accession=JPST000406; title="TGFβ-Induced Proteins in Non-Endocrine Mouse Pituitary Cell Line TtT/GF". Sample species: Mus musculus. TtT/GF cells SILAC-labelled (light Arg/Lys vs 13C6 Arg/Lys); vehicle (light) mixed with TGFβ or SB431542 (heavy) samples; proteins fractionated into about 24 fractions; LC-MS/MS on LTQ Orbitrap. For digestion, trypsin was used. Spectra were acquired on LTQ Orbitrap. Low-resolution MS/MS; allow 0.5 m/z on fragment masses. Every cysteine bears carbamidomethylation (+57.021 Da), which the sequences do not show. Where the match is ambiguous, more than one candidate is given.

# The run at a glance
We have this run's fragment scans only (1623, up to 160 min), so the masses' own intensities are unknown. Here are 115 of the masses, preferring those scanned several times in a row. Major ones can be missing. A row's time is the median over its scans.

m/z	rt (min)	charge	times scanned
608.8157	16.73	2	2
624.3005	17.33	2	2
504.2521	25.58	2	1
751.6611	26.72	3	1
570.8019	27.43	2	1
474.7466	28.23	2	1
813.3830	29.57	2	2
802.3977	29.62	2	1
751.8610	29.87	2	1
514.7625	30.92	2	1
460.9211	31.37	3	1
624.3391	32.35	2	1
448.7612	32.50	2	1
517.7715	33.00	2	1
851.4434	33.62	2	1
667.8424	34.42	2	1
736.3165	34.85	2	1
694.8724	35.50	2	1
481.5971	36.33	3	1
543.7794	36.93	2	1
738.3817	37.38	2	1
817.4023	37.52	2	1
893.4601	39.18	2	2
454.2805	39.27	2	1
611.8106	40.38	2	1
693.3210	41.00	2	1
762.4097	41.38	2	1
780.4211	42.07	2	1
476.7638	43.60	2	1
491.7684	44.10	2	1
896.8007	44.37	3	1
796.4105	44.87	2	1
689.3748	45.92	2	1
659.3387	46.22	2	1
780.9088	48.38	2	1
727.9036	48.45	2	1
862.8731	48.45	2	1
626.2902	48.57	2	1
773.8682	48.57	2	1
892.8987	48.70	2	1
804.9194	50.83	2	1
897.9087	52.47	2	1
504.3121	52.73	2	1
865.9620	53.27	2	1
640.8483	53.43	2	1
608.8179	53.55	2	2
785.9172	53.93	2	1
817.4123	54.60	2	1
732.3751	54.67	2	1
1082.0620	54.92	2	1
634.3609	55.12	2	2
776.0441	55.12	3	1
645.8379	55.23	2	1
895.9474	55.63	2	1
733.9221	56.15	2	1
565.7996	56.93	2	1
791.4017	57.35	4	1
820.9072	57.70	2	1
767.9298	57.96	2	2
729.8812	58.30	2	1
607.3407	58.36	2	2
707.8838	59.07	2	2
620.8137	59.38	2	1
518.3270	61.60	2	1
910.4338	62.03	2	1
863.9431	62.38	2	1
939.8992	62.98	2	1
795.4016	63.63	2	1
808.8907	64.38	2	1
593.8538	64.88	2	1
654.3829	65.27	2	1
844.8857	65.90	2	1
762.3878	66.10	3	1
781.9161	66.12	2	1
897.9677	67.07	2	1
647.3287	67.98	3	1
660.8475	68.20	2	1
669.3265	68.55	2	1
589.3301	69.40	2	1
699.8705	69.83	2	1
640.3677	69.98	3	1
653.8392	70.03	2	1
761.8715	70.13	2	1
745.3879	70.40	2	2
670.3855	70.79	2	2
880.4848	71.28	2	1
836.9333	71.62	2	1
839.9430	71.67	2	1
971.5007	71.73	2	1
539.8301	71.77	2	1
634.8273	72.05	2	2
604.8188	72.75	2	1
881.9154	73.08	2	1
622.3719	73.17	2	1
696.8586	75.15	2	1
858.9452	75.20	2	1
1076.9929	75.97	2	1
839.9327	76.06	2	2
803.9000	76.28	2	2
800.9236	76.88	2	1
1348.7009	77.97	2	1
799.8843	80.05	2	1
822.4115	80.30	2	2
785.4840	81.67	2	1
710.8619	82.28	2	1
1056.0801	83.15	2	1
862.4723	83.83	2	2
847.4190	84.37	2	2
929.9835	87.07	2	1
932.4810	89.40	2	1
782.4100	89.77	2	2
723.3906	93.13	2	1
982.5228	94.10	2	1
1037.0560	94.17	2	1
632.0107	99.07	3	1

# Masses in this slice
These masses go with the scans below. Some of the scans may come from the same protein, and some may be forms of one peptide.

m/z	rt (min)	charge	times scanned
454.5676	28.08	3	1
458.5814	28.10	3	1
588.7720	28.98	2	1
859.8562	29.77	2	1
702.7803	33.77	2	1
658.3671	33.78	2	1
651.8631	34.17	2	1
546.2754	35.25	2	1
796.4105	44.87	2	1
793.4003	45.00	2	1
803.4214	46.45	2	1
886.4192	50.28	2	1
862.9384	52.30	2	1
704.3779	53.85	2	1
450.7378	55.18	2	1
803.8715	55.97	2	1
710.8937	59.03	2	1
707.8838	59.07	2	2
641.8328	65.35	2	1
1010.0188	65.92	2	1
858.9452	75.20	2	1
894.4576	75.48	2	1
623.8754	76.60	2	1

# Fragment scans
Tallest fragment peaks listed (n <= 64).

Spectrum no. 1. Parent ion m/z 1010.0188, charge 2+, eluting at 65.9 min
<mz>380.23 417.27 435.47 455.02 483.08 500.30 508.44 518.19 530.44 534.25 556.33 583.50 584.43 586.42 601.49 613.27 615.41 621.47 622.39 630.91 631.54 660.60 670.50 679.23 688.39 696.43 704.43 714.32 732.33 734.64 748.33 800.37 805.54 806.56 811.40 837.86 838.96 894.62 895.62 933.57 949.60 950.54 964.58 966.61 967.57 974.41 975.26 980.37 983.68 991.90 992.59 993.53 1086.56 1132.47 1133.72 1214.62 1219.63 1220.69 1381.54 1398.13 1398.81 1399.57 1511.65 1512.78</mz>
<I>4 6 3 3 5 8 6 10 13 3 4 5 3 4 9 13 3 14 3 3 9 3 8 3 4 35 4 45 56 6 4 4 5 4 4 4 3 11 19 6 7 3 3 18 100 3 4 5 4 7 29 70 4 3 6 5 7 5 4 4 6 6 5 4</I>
Putative peptide: GPMVSAQESQAQAILQQAR[Label:13C(6)] 90%
Source protein: Collagen alpha-1(V) chain (Col5a1, O88207)
Peaks accounted for:
  380.23 y3
  508.44 y4
  601.49 y11-H2O++
  621.47 y5
  622.39 y5 iso1
  734.64 y6
  800.37 b8
  805.54 y7
  933.57 y8
  1086.56 b11
  1214.62 b12
  1398.81 b14

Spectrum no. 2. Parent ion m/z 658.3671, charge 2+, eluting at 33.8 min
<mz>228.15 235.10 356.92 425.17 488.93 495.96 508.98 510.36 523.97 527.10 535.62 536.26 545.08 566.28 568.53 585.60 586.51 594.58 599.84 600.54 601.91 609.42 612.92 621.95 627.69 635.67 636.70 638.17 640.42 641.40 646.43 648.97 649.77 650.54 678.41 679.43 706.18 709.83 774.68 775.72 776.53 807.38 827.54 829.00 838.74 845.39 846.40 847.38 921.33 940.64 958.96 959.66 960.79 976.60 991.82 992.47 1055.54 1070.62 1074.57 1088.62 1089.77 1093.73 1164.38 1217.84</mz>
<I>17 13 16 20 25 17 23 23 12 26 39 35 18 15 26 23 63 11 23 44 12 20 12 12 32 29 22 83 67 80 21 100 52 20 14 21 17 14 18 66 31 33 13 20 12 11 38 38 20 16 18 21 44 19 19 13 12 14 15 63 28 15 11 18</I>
Putative peptide: VQELAHELATAK[Label:13C(6)] 99%
Source protein: Peroxisomal membrane protein PEX14 (Pex14, Q9R0A0)
Peaks accounted for:
  228.15 b2
  356.92 b3
  545.08 y10++
  638.17 y6
  648.97 parent-H2O++
  678.41 b6
  775.72 y7
  776.53 y7 iso1
  807.38 b7
  846.40 y8
  959.66 y9
  1070.62 y10-H2O
  1074.57 b10-H2O
  1088.62 y10
  1089.77 y10 iso1

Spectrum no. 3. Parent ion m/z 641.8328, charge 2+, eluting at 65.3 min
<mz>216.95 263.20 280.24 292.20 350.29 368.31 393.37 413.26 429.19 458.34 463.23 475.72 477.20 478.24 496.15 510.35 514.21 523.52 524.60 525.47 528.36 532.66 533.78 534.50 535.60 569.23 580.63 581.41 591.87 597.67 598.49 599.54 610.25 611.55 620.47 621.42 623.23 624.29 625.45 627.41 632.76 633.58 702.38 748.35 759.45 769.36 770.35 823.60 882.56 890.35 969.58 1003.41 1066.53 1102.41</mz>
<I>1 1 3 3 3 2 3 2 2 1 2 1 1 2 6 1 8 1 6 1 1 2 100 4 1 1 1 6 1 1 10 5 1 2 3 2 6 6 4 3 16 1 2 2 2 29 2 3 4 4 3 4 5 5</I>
Putative peptide: TDPSIMGGMIVR[Label:13C(6)] 99%
Source protein: ATP synthase peripheral stalk subunit OSCP, mitochondrial (Atp5po, Q9DB20)
Peaks accounted for:
  280.24 y2
  393.37 y3
  496.15 b5-H2O
  514.21 b5
  533.78 y10++
  581.41 y5
  627.41 b6-H2O
  632.76 parent-H2O++
  702.38 b7
  769.36 y7
  770.35 y7 iso1
  882.56 y8
  890.35 b9
  969.58 y9
  1003.41 b10
  1066.53 y10
  1102.41 b11

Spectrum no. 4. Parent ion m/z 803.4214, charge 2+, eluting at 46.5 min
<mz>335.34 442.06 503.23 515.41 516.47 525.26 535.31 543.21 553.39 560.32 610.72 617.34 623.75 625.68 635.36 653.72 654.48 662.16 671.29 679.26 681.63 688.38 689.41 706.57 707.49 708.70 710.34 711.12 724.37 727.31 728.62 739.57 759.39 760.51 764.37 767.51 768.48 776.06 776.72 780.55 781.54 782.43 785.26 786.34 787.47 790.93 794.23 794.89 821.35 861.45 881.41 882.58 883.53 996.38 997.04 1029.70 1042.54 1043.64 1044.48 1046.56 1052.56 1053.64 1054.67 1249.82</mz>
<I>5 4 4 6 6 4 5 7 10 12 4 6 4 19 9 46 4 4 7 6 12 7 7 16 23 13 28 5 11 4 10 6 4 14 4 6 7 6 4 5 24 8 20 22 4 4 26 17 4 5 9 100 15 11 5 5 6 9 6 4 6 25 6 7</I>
Putative peptide: GELGPVGNPGPAGPAGPR[Label:13C(6)] 99%
Source protein: Collagen alpha-2(I) chain (Col1a2, Q01149)
Peaks accounted for:
  335.34 y3
  503.23 y5
  525.26 a6
  535.31 b6-H2O
  553.39 b6
  560.32 y6
  625.68 y14++
  653.72 y15++
  707.49 b8-NH3
  710.34 y16++ or y8-H2O
  724.37 b8
  728.62 y8
  767.51 y9-H2O
  768.48 y9-NH3
  821.35 b9
  861.45 b10-NH3
  882.58 y10
  883.53 y10 iso1
  1046.56 b12
  1053.64 y12
  1054.67 y12 iso1
  1249.82 y14

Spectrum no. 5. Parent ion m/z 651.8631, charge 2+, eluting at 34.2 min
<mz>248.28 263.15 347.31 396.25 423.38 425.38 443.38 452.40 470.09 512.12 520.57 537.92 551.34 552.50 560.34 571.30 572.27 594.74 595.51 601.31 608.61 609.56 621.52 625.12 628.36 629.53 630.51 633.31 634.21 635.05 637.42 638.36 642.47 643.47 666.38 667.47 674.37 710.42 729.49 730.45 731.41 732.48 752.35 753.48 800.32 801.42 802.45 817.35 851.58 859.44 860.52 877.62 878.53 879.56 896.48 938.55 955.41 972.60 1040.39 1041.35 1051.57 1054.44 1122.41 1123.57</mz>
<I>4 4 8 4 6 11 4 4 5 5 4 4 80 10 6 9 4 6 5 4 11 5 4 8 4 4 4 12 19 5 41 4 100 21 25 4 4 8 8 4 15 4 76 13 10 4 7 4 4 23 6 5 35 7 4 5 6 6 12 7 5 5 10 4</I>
Putative peptide: YVR[Label:13C(6)]PDDVSLAR[Label:13C(6)] 99%
Source protein: Importin-4 (Ipo4, Q8VI75)
Peaks accounted for:
  263.15 b2
  347.31 y3-H2O
  425.38 b3
  452.40 y4
  551.34 y5
  552.50 y5 iso1
  637.42 b5
  638.36 b5 iso1
  642.47 parent-H2O++
  666.38 y6
  667.47 y6 iso1
  752.35 b6
  753.48 b6 iso1
  851.58 b7
  878.53 y8
  879.56 y8 iso1
  938.55 b8
  1040.39 y9
  1041.35 y9 iso1
  1051.57 b9
  1122.41 b10
  1123.57 b10 iso1

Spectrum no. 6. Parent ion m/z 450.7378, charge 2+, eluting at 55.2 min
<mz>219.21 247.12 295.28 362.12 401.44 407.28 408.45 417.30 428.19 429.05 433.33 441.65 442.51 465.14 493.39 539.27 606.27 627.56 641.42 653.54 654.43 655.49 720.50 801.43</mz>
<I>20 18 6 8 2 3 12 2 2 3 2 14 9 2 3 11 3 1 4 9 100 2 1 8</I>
Putative peptide: VFDMLNR[Label:13C(6)] 99%
Source protein: Eukaryotic initiation factor 4A-I (Eif4a1, P60843) (or a close relative)
Peaks accounted for:
  219.21 a2
  247.12 b2
  295.28 y2
  362.12 b3
  408.45 y3
  441.65 parent-H2O++
  493.39 b4
  539.27 y4
  606.27 b5
  654.43 y5
  655.49 y5 iso1
  801.43 y6

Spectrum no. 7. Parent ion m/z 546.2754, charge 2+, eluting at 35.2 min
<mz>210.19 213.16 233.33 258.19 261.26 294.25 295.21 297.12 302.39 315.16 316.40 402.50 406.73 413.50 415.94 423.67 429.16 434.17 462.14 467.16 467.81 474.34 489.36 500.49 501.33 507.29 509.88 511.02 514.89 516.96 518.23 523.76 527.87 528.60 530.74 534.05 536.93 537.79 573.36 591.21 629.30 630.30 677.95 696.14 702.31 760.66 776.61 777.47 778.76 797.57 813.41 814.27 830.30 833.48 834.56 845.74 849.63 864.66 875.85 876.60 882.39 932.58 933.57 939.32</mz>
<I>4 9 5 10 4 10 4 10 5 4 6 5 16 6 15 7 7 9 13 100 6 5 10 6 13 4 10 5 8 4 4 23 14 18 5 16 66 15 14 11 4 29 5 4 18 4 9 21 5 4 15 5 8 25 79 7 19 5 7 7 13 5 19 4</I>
Putative peptide: SAVGFEYQGK[Label:13C(6)] 99%
Source protein: Src substrate cortactin (Cttn, Q60598)
Peaks accounted for:
  210.19 y2
  258.19 b3
  297.12 b4-H2O
  315.16 b4
  462.14 b5
  467.16 y8++
  501.33 y4
  536.93 parent-H2O++
  573.36 b6-H2O
  591.21 b6
  630.30 y5
  777.47 y6
  834.56 y7
  882.39 b8
  933.57 y8
  939.32 b9

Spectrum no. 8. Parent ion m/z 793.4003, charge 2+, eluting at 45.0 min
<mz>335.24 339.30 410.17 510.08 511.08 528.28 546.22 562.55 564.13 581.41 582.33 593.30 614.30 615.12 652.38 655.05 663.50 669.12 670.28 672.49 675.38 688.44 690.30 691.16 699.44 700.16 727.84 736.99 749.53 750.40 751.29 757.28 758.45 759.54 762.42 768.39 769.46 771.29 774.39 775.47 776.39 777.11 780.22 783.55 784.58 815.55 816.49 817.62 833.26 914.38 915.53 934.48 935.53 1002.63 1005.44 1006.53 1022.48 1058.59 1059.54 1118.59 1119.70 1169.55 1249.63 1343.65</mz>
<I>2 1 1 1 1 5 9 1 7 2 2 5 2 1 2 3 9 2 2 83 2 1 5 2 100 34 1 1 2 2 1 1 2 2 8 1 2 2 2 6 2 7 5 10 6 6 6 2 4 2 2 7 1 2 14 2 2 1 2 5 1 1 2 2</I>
Putative peptide: LEPQIATASEYAHR 99%
Source protein: Perilipin-3 (Plin3, Q9DBG5)
Peaks accounted for:
  528.28 y4-H2O
  546.22 y4
  581.41 b5
  652.38 b6
  663.50 y12-H2O++
  672.49 y12++
  675.38 y5
  762.42 y6
  815.55 y7-H2O
  816.49 y7-NH3
  817.62 y7-NH3 iso1
  934.48 y8
  935.53 y8 iso1
  1005.44 y9
  1006.53 y9 iso1
  1118.59 y10
  1119.70 y10 iso1
  1343.65 y12

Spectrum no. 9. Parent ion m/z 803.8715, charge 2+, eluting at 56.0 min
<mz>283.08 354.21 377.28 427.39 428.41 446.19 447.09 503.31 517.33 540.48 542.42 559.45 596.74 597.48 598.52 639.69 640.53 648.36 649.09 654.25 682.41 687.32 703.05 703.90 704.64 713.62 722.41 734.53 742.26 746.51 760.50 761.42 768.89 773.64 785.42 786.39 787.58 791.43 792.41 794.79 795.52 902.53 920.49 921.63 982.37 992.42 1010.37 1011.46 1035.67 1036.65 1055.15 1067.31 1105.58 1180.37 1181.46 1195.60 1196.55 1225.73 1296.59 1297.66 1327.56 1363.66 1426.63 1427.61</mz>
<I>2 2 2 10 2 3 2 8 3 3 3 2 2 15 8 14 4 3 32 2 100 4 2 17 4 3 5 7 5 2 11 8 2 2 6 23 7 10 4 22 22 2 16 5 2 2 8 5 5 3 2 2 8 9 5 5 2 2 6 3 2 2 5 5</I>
Putative peptide: YFTCDEGHGIFVR[Label:13C(6)] 99%
Source protein: Dynactin subunit 1 (Dctn1, O08788)
Peaks accounted for:
  283.08 a2
  427.39 y3
  428.41 y3 iso1
  540.48 y4
  597.48 y5
  639.69 y11-H2O++
  649.09 y11++
  687.32 b5
  722.41 y12++
  734.53 y6
  791.43 y7
  792.41 y7 iso1
  794.79 parent-H2O++
  902.53 y8-H2O
  920.49 y8
  921.63 y8 iso1
  992.42 b8-H2O
  1010.37 b8
  1011.46 b8 iso1
  1035.67 y9
  1036.65 y9 iso1
  1067.31 b9
  1180.37 b10
  1181.46 b10 iso1
  1195.60 y10
  1196.55 y10 iso1
  1296.59 y11
  1297.66 y11 iso1
  1327.56 b11

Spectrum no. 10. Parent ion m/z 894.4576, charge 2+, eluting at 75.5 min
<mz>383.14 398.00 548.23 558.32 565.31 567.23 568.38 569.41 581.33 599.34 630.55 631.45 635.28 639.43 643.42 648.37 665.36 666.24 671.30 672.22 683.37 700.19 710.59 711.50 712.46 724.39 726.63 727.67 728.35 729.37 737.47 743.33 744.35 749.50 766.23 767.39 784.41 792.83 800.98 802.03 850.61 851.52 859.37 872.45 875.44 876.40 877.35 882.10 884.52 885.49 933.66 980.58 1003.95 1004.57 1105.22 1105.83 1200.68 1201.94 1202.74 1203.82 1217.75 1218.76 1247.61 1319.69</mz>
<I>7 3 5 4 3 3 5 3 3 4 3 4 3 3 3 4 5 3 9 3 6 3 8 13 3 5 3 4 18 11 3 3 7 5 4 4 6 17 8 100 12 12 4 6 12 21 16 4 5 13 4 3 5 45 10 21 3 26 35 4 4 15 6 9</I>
Putative peptide: NAPWTLTPEFLAEHR[Label:13C(6)] 90%
Source protein: Choline-phosphate cytidylyltransferase A (Pcyt1a, P49586)
Peaks accounted for:
  631.45 y5
  665.36 b6-H2O
  683.37 b6
  767.39 b7-NH3
  784.41 b7
  802.03 y13++
  885.49 parent-H2O++
  1004.57 y8
  1105.83 y9
  1200.68 y10-H2O
  1218.76 y10
  1319.69 y11

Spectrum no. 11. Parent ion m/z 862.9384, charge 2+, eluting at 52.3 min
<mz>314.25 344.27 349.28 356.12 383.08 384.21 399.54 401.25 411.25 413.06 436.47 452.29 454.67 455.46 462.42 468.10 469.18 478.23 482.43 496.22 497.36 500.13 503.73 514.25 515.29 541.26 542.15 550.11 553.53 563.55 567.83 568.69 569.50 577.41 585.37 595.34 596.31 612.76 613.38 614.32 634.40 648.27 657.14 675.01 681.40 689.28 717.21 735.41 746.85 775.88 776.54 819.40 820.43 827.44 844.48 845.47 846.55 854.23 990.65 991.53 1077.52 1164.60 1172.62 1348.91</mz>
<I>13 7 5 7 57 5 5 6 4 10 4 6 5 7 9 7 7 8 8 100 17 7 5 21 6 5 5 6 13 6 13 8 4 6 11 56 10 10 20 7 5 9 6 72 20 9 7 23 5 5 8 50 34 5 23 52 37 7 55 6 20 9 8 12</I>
Putative peptide: SSSDPSSSPVLQTSLAR[Label:13C(6)] 99%
Source protein: Importin-4 (Ipo4, Q8VI75)
Peaks accounted for:
  349.28 a4
  452.29 y4
  496.22 y9++
  553.53 y5
  648.27 b7
  675.01 y13++
  681.40 y6
  717.21 b8-H2O
  735.41 b8
  819.40 y16++
  854.23 parent-H2O++
  990.65 y9
  991.53 y9 iso1
  1077.52 y10
  1164.60 y11
  1172.62 b12
  1348.91 y13

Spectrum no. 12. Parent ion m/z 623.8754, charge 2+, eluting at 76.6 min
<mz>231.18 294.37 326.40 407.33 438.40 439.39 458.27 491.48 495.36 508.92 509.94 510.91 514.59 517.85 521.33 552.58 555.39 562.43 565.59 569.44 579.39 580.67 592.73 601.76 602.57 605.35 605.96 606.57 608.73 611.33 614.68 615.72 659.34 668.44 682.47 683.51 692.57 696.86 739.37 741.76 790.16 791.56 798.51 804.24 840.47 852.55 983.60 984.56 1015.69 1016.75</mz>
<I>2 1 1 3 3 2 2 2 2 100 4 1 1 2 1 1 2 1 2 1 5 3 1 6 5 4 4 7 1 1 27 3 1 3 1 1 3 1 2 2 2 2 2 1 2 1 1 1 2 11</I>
Putative peptide: TEPQVLATLLR[Label:13C(6)] 99%
Source protein: Importin-4 (Ipo4, Q8VI75)
Peaks accounted for:
  231.18 b2
  407.33 y3
  438.40 b4-H2O
  508.92 y9++
  555.39 b5
  579.39 y5
  614.68 parent-H2O++
  668.44 b6
  692.57 y6
  1016.75 y9

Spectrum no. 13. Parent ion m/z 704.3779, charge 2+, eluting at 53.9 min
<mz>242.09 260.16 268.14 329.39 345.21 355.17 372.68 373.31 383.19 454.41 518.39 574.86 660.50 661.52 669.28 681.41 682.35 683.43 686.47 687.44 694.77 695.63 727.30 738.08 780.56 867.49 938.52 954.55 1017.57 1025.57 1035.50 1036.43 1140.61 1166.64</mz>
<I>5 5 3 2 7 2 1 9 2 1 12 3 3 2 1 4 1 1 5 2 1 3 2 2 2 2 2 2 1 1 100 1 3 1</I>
Putative peptide: TSAIPASVNLADSR[Label:13C(6)] 99%
Source protein: Serine/arginine repetitive matrix protein 2 (Srrm2, Q8BTI8)
Peaks accounted for:
  242.09 b3-H2O
  260.16 b3
  268.14 y2
  345.21 a4
  355.17 b4-H2O
  373.31 b4
  383.19 y3
  518.39 y10++
  574.86 y11++
  681.41 y6
  682.35 y6 iso1
  695.63 parent-H2O++
  954.55 b10
  1017.57 y10-H2O
  1025.57 b11
  1035.50 y10
  1036.43 y10 iso1
  1140.61 b12

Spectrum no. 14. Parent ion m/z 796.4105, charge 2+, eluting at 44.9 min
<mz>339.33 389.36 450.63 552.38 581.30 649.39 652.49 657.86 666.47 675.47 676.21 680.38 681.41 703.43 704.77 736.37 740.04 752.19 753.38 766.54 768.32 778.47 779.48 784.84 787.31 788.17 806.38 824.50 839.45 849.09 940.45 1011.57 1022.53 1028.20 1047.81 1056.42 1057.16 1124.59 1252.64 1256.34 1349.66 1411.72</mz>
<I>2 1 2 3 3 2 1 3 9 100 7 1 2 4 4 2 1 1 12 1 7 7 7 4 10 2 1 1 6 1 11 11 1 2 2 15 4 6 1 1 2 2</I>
Relative to scan 8, this peptide measures about 6.02 Da heavier. Shared peaks include that scan's b5. Moved by the same mass: scan 8's y4 to 552.38, y6 to 768.32, y8 to 940.45, y9 to 1011.57, y10 to 1124.59.
Putative peptide: LEPQIATASEYAHR[Label:13C(6)] 99%
Source protein: Perilipin-3 (Plin3, Q9DBG5)
Peaks accounted for:
  552.38 y4
  581.30 b5
  666.47 y12-H2O++
  675.47 y12++
  736.37 b7-NH3
  753.38 b7
  768.32 y6
  787.31 parent-H2O++
  824.50 b8
  839.45 y7
  940.45 y8
  1011.57 y9
  1022.53 b10-H2O
  1124.59 y10
  1411.72 b13

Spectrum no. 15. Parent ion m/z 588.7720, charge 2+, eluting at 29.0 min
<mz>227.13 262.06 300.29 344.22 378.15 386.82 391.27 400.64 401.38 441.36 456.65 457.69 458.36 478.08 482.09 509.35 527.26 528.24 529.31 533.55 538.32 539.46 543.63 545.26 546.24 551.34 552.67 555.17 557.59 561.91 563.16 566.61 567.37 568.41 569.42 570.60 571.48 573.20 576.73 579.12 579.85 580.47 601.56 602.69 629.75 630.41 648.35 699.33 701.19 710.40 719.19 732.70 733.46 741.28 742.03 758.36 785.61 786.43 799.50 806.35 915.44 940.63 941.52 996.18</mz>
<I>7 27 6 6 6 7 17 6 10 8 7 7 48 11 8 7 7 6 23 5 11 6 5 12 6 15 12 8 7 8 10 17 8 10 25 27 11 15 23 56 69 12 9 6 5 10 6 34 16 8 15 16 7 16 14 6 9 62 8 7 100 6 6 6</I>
Putative peptide: TCESLGAGGYR[Label:13C(6)] 99%
Source protein: Basement membrane-specific heparan sulfate proteoglycan core protein (Hspg2, Q05793)
Peaks accounted for:
  262.06 b2
  344.22 y2
  458.36 y4 or y9++
  478.08 b4
  529.31 y5
  538.32 y10++
  573.20 b5-H2O
  579.85 parent-H2O++
  648.35 b6
  699.33 y7
  701.19 b7-H2O
  719.19 b7
  758.36 b8-H2O
  786.43 y8
  915.44 y9

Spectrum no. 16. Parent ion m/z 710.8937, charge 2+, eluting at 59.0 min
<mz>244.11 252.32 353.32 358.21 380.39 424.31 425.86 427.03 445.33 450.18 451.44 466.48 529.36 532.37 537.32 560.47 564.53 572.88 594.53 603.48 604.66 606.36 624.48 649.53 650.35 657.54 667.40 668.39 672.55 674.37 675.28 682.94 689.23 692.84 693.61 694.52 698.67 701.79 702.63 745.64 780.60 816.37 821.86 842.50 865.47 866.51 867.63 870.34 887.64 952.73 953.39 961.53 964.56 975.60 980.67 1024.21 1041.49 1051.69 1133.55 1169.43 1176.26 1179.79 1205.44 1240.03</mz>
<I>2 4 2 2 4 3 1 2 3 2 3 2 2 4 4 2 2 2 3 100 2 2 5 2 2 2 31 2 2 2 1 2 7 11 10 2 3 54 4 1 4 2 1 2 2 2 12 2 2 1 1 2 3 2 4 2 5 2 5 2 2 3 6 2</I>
Putative peptide: QLQALSSELAQAR[Label:13C(6)] 99%
Source protein: Radixin (Rdx, P26043)
Peaks accounted for:
  252.32 y2
  353.32 b3-NH3
  380.39 y3
  424.31 b4-NH3
  451.44 y4
  537.32 b5-NH3
  564.53 y5
  624.48 b6-NH3
  701.79 parent-H2O++
  780.60 y7
  867.63 y8
  980.67 y9
  1051.69 y10
  1179.79 y11

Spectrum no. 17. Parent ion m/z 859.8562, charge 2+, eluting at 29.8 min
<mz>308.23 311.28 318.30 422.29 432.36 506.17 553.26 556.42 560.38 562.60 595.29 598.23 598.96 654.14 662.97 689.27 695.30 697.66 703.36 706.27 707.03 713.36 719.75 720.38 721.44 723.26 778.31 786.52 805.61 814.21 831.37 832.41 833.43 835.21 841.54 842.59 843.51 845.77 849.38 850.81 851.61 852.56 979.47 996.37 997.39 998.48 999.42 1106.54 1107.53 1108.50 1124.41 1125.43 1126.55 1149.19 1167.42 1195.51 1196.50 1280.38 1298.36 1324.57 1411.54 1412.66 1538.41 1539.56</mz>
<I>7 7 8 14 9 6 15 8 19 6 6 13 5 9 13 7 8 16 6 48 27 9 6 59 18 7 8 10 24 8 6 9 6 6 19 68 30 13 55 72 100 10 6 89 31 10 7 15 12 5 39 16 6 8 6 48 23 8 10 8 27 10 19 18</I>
Putative peptide: FCSEAQFECQNHR[Label:13C(6)] 99%
Source protein: Prolow-density lipoprotein receptor-related protein 1 (Lrp1, Q91ZX7)
Peaks accounted for:
  308.23 b2
  318.30 y2
  432.36 y3
  506.17 b4-H2O
  560.38 y4
  562.60 y8++
  595.29 b5
  598.23 y9++
  662.97 y10++
  695.30 a6
  703.36 y5-NH3
  706.27 y11++
  720.38 y5
  721.44 y5 iso1
  723.26 b6
  786.52 y12++
  831.37 y6-H2O
  849.38 y6
  850.81 parent-H2O++
  851.61 parent-NH3++
  979.47 y7-NH3
  996.37 y7
  997.39 y7 iso1
  1106.54 y8-H2O
  1107.53 y8-H2O iso1
  1124.41 y8
  1125.43 y8 iso1
  1195.51 y9
  1196.50 y9 iso1
  1324.57 y10
  1411.54 y11
  1412.66 y11 iso1
  1538.41 b12
  1539.56 b12 iso1

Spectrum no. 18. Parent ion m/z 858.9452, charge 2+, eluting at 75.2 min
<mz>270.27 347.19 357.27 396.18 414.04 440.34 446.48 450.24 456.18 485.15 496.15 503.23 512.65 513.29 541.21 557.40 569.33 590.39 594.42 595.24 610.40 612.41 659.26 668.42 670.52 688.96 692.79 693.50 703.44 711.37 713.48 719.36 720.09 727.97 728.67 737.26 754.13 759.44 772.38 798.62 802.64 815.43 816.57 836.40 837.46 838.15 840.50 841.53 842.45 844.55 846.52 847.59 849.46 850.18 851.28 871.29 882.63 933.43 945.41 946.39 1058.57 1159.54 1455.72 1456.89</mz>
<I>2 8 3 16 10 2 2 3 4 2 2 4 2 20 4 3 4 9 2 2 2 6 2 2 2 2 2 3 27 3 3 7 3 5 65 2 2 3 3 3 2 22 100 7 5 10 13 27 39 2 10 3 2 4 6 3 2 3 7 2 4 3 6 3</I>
Putative peptide: NFPQATLVSFATTGEK[Label:13C(6)] 99%
Source protein: ER membrane protein complex subunit 1 (Emc1, Q8C7X2)
Peaks accounted for:
  440.34 y4
  595.24 y6-NH3
  612.41 y6
  659.26 b6
  719.36 y14-H2O++
  728.67 y14++
  759.44 y7
  772.38 b7
  846.52 y8
  847.59 y8 iso1
  871.29 b8
  945.41 y9
  946.39 y9 iso1
  1058.57 y10
  1455.72 y14
  1456.89 y14 iso1

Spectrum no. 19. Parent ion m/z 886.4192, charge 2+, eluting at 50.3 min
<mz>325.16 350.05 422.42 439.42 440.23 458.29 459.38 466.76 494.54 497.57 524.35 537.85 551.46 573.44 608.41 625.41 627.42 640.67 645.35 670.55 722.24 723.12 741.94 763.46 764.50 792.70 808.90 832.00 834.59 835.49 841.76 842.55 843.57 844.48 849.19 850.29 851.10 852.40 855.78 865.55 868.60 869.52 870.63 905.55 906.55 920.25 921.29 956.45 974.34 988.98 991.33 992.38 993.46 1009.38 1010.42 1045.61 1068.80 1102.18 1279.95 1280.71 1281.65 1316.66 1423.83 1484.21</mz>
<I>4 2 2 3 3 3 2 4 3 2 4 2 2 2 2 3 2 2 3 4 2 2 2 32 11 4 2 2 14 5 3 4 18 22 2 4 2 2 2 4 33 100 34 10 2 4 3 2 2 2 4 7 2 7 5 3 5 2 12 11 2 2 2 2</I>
Putative peptide: TSCGSPNYAAPEVISGR[Label:13C(6)] 99%
Source protein: 5'-AMP-activated protein kinase catalytic subunit alpha-1 (Prkaa1, Q5EG47) (or a close relative)
Peaks accounted for:
  325.16 y3
  763.46 y7
  764.50 y7 iso1
  834.59 y8
  835.49 y8 iso1
  850.29 b8-NH3
  851.10 b8-NH3 iso1
  905.55 y9
  906.55 y9 iso1
  920.25 b9-H2O
  991.33 b10-H2O
  992.38 b10-NH3
  993.46 b10-NH3 iso1
  1009.38 b10
  1010.42 b10 iso1
  1068.80 y10
  1279.95 y12
  1316.66 b13-H2O
  1423.83 y14

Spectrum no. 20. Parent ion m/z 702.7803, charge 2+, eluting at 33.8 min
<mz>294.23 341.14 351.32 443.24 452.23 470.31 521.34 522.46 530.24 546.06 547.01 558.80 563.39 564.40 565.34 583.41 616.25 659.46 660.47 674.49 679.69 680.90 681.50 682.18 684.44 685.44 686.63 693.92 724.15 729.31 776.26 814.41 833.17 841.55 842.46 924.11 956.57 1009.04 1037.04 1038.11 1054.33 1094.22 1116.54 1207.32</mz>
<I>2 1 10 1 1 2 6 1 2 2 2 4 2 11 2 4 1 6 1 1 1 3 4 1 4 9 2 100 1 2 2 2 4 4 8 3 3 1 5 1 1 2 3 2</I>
Putative peptide: QCCDCCGLGLR[Label:13C(6)] 99%
Source protein: Fibulin-2 (Fbln2, P37889)
Peaks accounted for:
  351.32 y3
  521.34 y5
  522.46 y5 iso1
  558.80 y9++
  564.40 b4
  565.34 b4 iso1
  681.50 y6
  693.92 parent-H2O++
  841.55 y7
  956.57 y8
  1116.54 y9

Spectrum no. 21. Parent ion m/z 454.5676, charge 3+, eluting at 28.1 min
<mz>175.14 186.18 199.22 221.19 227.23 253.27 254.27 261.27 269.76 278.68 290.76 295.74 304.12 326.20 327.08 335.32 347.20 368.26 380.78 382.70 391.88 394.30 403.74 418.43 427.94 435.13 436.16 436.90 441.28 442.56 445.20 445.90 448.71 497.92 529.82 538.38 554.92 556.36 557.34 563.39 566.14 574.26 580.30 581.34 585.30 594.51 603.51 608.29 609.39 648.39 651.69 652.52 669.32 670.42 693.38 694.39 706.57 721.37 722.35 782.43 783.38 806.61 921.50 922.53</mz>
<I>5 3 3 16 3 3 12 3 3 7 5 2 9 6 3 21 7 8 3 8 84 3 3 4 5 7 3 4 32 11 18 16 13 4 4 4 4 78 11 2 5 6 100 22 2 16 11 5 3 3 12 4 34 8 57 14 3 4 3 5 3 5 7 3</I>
Putative peptide: RPNPDILDHER 99%
Source protein: Serine/arginine repetitive matrix protein 2 (Srrm2, Q8BTI8)
Peaks accounted for:
  175.14 y1
  221.19 y3++
  254.27 b2
  278.68 y4++
  290.76 b5++
  304.12 y2
  335.32 y5++
  347.20 b6++
  368.26 b3
  391.88 y6++
  403.74 b7++
  441.28 y3
  448.71 parent-H2O+++
  497.92 y8++
  529.82 b9++
  554.92 y9++
  556.36 y4
  557.34 y4 iso1
  580.30 b5
  581.34 b5 iso1
  594.51 b10++ or y10-H2O++
  603.51 y10++
  669.32 y5
  670.42 y5 iso1
  693.38 b6
  694.39 b6 iso1
  782.43 y6
  783.38 y6 iso1
  806.61 b7
  921.50 b8
  922.53 b8 iso1

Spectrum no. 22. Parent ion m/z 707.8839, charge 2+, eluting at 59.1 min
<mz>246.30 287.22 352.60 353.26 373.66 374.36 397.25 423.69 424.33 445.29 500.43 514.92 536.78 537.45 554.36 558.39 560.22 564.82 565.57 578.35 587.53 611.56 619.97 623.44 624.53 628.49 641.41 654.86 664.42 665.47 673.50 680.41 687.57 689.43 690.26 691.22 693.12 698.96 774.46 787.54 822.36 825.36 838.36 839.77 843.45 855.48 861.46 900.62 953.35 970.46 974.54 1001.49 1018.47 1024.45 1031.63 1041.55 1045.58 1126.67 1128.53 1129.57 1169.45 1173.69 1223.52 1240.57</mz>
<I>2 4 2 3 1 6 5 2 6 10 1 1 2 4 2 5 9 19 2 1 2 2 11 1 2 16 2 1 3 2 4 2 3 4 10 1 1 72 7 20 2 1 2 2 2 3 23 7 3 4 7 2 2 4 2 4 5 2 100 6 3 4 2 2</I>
Compared with scan 16, the neutral mass is about 6.02 Da lighter. Shifted by that mass: that scan's y2 to 246.30, y3 to 374.36, y4 to 445.29, y5 to 558.39, y7 to 774.46.
Putative peptide: QLQALSSELAQAR 99%
Source protein: Radixin (Rdx, P26043)
Peaks accounted for:
  246.30 y2
  353.26 b3-NH3
  374.36 y3
  424.33 b4-NH3
  445.29 y4
  537.45 b5-NH3
  554.36 b5
  558.39 y5
  641.41 b6
  698.96 parent-H2O++
  774.46 y7
  861.46 y8
  970.46 b9
  974.54 y9
  1041.55 b10
  1045.58 y10
  1173.69 y11
  1240.57 b12

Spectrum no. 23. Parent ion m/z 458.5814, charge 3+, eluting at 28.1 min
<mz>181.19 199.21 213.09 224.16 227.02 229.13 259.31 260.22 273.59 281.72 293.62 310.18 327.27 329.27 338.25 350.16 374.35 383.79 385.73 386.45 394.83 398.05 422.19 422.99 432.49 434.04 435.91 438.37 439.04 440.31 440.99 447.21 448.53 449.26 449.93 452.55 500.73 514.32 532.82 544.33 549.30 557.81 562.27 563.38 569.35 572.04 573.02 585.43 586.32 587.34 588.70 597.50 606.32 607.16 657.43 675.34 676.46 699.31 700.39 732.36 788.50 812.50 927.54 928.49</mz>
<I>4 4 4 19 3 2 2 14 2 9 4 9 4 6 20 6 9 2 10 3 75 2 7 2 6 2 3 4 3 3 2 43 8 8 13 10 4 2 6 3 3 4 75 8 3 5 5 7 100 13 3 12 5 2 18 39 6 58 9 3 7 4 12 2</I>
Putative peptide: R[Label:13C(6)]PNPDILDHER[Label:13C(6)] 99%
Source protein: Serine/arginine repetitive matrix protein 2 (Srrm2, Q8BTI8)
Peaks accounted for:
  181.19 y1
  224.16 y3++
  260.22 b2
  281.72 y4++
  293.62 b5++
  310.18 y2
  338.25 y5++
  350.16 b6++
  374.35 b3
  385.73 y6-H2O++
  394.83 y6++
  447.21 y3
  500.73 y8++
  532.82 b9++
  544.33 y4-H2O
  557.81 y9++
  562.27 y4
  563.38 y4 iso1
  586.32 b5
  587.34 b5 iso1
  597.50 b10++ or y10-H2O++
  606.32 y10++
  675.34 y5
  676.46 y5 iso1
  699.31 b6
  700.39 b6 iso1
  788.50 y6
  812.50 b7
  927.54 b8
  928.49 b8 iso1

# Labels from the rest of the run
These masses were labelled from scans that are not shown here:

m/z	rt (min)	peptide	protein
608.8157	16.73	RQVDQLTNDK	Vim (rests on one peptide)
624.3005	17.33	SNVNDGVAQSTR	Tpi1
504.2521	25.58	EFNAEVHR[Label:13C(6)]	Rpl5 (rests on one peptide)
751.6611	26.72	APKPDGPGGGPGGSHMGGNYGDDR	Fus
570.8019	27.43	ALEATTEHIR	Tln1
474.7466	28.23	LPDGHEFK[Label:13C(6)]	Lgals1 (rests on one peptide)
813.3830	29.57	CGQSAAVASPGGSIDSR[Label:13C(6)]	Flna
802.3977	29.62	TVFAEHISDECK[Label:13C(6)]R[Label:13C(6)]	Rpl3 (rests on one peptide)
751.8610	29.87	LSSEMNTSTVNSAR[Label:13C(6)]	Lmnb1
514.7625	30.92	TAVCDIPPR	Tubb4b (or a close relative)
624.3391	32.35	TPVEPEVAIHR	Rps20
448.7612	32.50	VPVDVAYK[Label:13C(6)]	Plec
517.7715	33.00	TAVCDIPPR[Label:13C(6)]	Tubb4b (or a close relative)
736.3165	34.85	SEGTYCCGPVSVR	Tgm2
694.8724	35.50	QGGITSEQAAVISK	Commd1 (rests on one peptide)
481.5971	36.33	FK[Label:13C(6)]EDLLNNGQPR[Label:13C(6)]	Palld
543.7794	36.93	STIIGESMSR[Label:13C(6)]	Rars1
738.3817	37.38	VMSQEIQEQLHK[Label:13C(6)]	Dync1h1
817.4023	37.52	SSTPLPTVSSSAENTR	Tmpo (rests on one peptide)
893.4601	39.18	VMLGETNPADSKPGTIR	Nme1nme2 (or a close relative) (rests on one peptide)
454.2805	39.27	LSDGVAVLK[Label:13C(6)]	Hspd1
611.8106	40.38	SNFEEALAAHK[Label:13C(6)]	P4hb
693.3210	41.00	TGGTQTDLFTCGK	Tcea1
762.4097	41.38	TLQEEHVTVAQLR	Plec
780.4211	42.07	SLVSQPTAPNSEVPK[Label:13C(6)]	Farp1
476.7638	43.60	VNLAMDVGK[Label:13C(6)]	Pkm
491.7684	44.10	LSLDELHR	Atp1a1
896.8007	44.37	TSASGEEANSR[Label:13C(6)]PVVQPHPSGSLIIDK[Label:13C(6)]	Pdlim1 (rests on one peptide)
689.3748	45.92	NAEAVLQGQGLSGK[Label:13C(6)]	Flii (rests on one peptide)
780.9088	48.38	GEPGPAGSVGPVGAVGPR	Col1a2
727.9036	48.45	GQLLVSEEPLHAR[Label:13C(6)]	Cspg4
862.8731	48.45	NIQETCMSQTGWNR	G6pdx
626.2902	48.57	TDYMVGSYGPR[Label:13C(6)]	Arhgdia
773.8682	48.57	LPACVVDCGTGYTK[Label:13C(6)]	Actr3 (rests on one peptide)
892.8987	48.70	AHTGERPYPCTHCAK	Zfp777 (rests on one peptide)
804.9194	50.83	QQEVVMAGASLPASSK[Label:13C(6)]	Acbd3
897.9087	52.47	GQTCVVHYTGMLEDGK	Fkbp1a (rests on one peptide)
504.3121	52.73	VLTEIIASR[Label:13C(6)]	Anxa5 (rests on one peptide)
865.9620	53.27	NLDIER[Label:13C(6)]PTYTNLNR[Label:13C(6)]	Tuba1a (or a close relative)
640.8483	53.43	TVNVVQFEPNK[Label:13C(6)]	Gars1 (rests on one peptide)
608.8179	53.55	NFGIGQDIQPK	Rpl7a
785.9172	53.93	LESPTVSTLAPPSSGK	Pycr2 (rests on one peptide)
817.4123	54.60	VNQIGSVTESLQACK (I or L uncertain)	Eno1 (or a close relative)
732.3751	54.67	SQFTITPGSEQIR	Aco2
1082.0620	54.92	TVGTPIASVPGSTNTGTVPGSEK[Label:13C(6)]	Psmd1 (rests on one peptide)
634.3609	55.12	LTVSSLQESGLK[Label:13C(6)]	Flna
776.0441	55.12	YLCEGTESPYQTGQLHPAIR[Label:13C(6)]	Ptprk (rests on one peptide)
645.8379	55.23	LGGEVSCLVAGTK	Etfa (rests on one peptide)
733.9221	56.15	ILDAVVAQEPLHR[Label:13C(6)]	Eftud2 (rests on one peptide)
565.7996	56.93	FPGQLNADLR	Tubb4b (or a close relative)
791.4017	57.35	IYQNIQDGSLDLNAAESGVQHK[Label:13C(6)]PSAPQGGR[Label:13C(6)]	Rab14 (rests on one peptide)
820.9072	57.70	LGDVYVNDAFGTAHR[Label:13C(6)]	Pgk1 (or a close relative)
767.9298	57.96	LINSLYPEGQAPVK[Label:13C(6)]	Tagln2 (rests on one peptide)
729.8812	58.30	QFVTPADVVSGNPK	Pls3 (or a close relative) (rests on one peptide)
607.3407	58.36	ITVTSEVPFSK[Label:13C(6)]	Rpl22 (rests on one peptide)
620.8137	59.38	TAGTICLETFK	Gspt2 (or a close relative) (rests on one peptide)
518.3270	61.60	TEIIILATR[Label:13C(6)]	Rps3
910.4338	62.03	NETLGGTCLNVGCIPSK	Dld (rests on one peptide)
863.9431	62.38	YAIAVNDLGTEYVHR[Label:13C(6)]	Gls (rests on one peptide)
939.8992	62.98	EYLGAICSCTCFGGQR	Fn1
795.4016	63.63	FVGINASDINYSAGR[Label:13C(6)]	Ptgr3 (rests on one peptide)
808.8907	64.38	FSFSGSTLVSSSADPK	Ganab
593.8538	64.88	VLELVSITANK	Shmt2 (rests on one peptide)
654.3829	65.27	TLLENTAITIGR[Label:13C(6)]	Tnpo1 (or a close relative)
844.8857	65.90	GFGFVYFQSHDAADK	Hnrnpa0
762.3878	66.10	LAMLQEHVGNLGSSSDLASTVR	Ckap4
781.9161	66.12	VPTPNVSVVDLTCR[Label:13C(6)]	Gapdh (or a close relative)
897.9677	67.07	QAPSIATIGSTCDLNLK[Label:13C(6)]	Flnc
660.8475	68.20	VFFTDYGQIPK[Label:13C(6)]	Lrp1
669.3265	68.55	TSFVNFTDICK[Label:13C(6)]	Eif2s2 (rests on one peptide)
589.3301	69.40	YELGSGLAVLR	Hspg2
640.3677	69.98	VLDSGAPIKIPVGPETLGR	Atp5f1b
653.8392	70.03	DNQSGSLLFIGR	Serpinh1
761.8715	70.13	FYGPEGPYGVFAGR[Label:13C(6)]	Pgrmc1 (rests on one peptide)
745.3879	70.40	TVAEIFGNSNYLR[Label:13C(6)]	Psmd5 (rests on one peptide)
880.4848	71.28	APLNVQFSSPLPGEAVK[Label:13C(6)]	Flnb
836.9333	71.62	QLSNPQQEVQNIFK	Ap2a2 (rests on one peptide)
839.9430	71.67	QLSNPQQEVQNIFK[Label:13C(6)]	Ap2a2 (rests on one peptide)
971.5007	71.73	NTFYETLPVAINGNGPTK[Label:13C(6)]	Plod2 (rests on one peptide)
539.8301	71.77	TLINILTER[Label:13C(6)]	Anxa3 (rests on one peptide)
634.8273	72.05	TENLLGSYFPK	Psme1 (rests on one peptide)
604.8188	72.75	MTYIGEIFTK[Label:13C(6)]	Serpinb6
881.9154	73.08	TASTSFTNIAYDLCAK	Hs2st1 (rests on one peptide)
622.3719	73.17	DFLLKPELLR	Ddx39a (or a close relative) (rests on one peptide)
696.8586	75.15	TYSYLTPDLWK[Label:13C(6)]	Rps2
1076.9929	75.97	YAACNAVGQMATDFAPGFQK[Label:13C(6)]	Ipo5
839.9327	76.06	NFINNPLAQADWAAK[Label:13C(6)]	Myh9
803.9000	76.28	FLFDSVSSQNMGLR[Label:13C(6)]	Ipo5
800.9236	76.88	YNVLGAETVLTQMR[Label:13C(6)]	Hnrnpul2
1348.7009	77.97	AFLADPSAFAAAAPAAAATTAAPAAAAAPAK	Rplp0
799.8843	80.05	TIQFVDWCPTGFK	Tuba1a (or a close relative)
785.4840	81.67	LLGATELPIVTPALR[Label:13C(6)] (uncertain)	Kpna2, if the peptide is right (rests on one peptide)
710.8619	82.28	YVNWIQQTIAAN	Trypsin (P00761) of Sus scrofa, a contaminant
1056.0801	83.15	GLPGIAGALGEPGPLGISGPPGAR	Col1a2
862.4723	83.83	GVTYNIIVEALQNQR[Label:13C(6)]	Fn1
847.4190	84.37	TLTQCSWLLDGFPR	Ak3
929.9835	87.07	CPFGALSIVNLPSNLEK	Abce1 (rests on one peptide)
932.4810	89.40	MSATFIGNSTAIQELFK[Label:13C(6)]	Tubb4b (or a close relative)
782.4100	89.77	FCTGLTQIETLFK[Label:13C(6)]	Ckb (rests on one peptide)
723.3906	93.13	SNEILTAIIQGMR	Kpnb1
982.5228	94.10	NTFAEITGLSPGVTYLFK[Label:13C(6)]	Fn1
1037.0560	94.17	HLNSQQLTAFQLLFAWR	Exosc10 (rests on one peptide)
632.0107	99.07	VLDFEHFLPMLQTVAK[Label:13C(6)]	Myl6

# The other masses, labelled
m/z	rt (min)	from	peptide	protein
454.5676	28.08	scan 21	RPNPDILDHER	Srrm2
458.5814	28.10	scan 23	R[Label:13C(6)]PNPDILDHER[Label:13C(6)]	Srrm2
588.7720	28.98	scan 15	TCESLGAGGYR[Label:13C(6)]	Hspg2
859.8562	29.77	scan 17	FCSEAQFECQNHR[Label:13C(6)]	Lrp1
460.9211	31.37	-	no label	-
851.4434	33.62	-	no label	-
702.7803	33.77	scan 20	QCCDCCGLGLR[Label:13C(6)]	Fbln2
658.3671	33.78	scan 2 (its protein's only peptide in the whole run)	VQELAHELATAK[Label:13C(6)]	Pex14 (rests on one peptide)
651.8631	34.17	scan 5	YVR[Label:13C(6)]PDDVSLAR[Label:13C(6)]	Ipo4
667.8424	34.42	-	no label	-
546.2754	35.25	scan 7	SAVGFEYQGK[Label:13C(6)]	Cttn
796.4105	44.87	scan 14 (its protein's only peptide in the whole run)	LEPQIATASEYAHR[Label:13C(6)]	Plin3 (rests on one peptide)
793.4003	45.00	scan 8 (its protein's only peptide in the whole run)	LEPQIATASEYAHR	Plin3 (rests on one peptide)
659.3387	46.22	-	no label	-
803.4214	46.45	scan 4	GELGPVGNPGPAGPAGPR[Label:13C(6)]	Col1a2
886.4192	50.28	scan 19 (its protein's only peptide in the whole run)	TSCGSPNYAAPEVISGR[Label:13C(6)]	Prkaa1 (or a close relative) (rests on one peptide)
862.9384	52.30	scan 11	SSSDPSSSPVLQTSLAR[Label:13C(6)]	Ipo4
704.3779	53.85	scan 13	TSAIPASVNLADSR[Label:13C(6)]	Srrm2
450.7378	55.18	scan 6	VFDMLNR[Label:13C(6)]	Eif4a1 (or a close relative)
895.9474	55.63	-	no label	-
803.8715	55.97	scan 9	YFTCDEGHGIFVR[Label:13C(6)]	Dctn1
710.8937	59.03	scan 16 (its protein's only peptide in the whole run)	QLQALSSELAQAR[Label:13C(6)]	Rdx (rests on one peptide)
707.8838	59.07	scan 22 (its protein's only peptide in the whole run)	QLQALSSELAQAR	Rdx (rests on one peptide)
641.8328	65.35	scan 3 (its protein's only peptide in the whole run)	TDPSIMGGMIVR[Label:13C(6)]	Atp5po (rests on one peptide)
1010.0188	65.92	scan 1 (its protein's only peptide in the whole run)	GPMVSAQESQAQAILQQAR[Label:13C(6)]	Col5a1 (rests on one peptide)
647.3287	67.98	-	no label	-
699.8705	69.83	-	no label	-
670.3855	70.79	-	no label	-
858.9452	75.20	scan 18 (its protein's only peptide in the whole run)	NFPQATLVSFATTGEK[Label:13C(6)]	Emc1 (rests on one peptide)
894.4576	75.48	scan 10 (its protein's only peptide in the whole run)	NAPWTLTPEFLAEHR[Label:13C(6)]	Pcyt1a (rests on one peptide)
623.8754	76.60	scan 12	TEPQVLATLLR[Label:13C(6)]	Ipo4
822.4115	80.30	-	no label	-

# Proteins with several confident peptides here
- Scans 5, 11 and 12: 3 peptides of Importin-4 (Ipo4, Q8VI75). These scans cover residues 190-200, 736-752 and 978-988 of its 1082 residues.
- Scans 13, 21 and 23: 2 peptides of Serine/arginine repetitive matrix protein 2 (Srrm2, Q8BTI8). These scans cover residues 52-62 and 2199-2212 of its 2703 residues.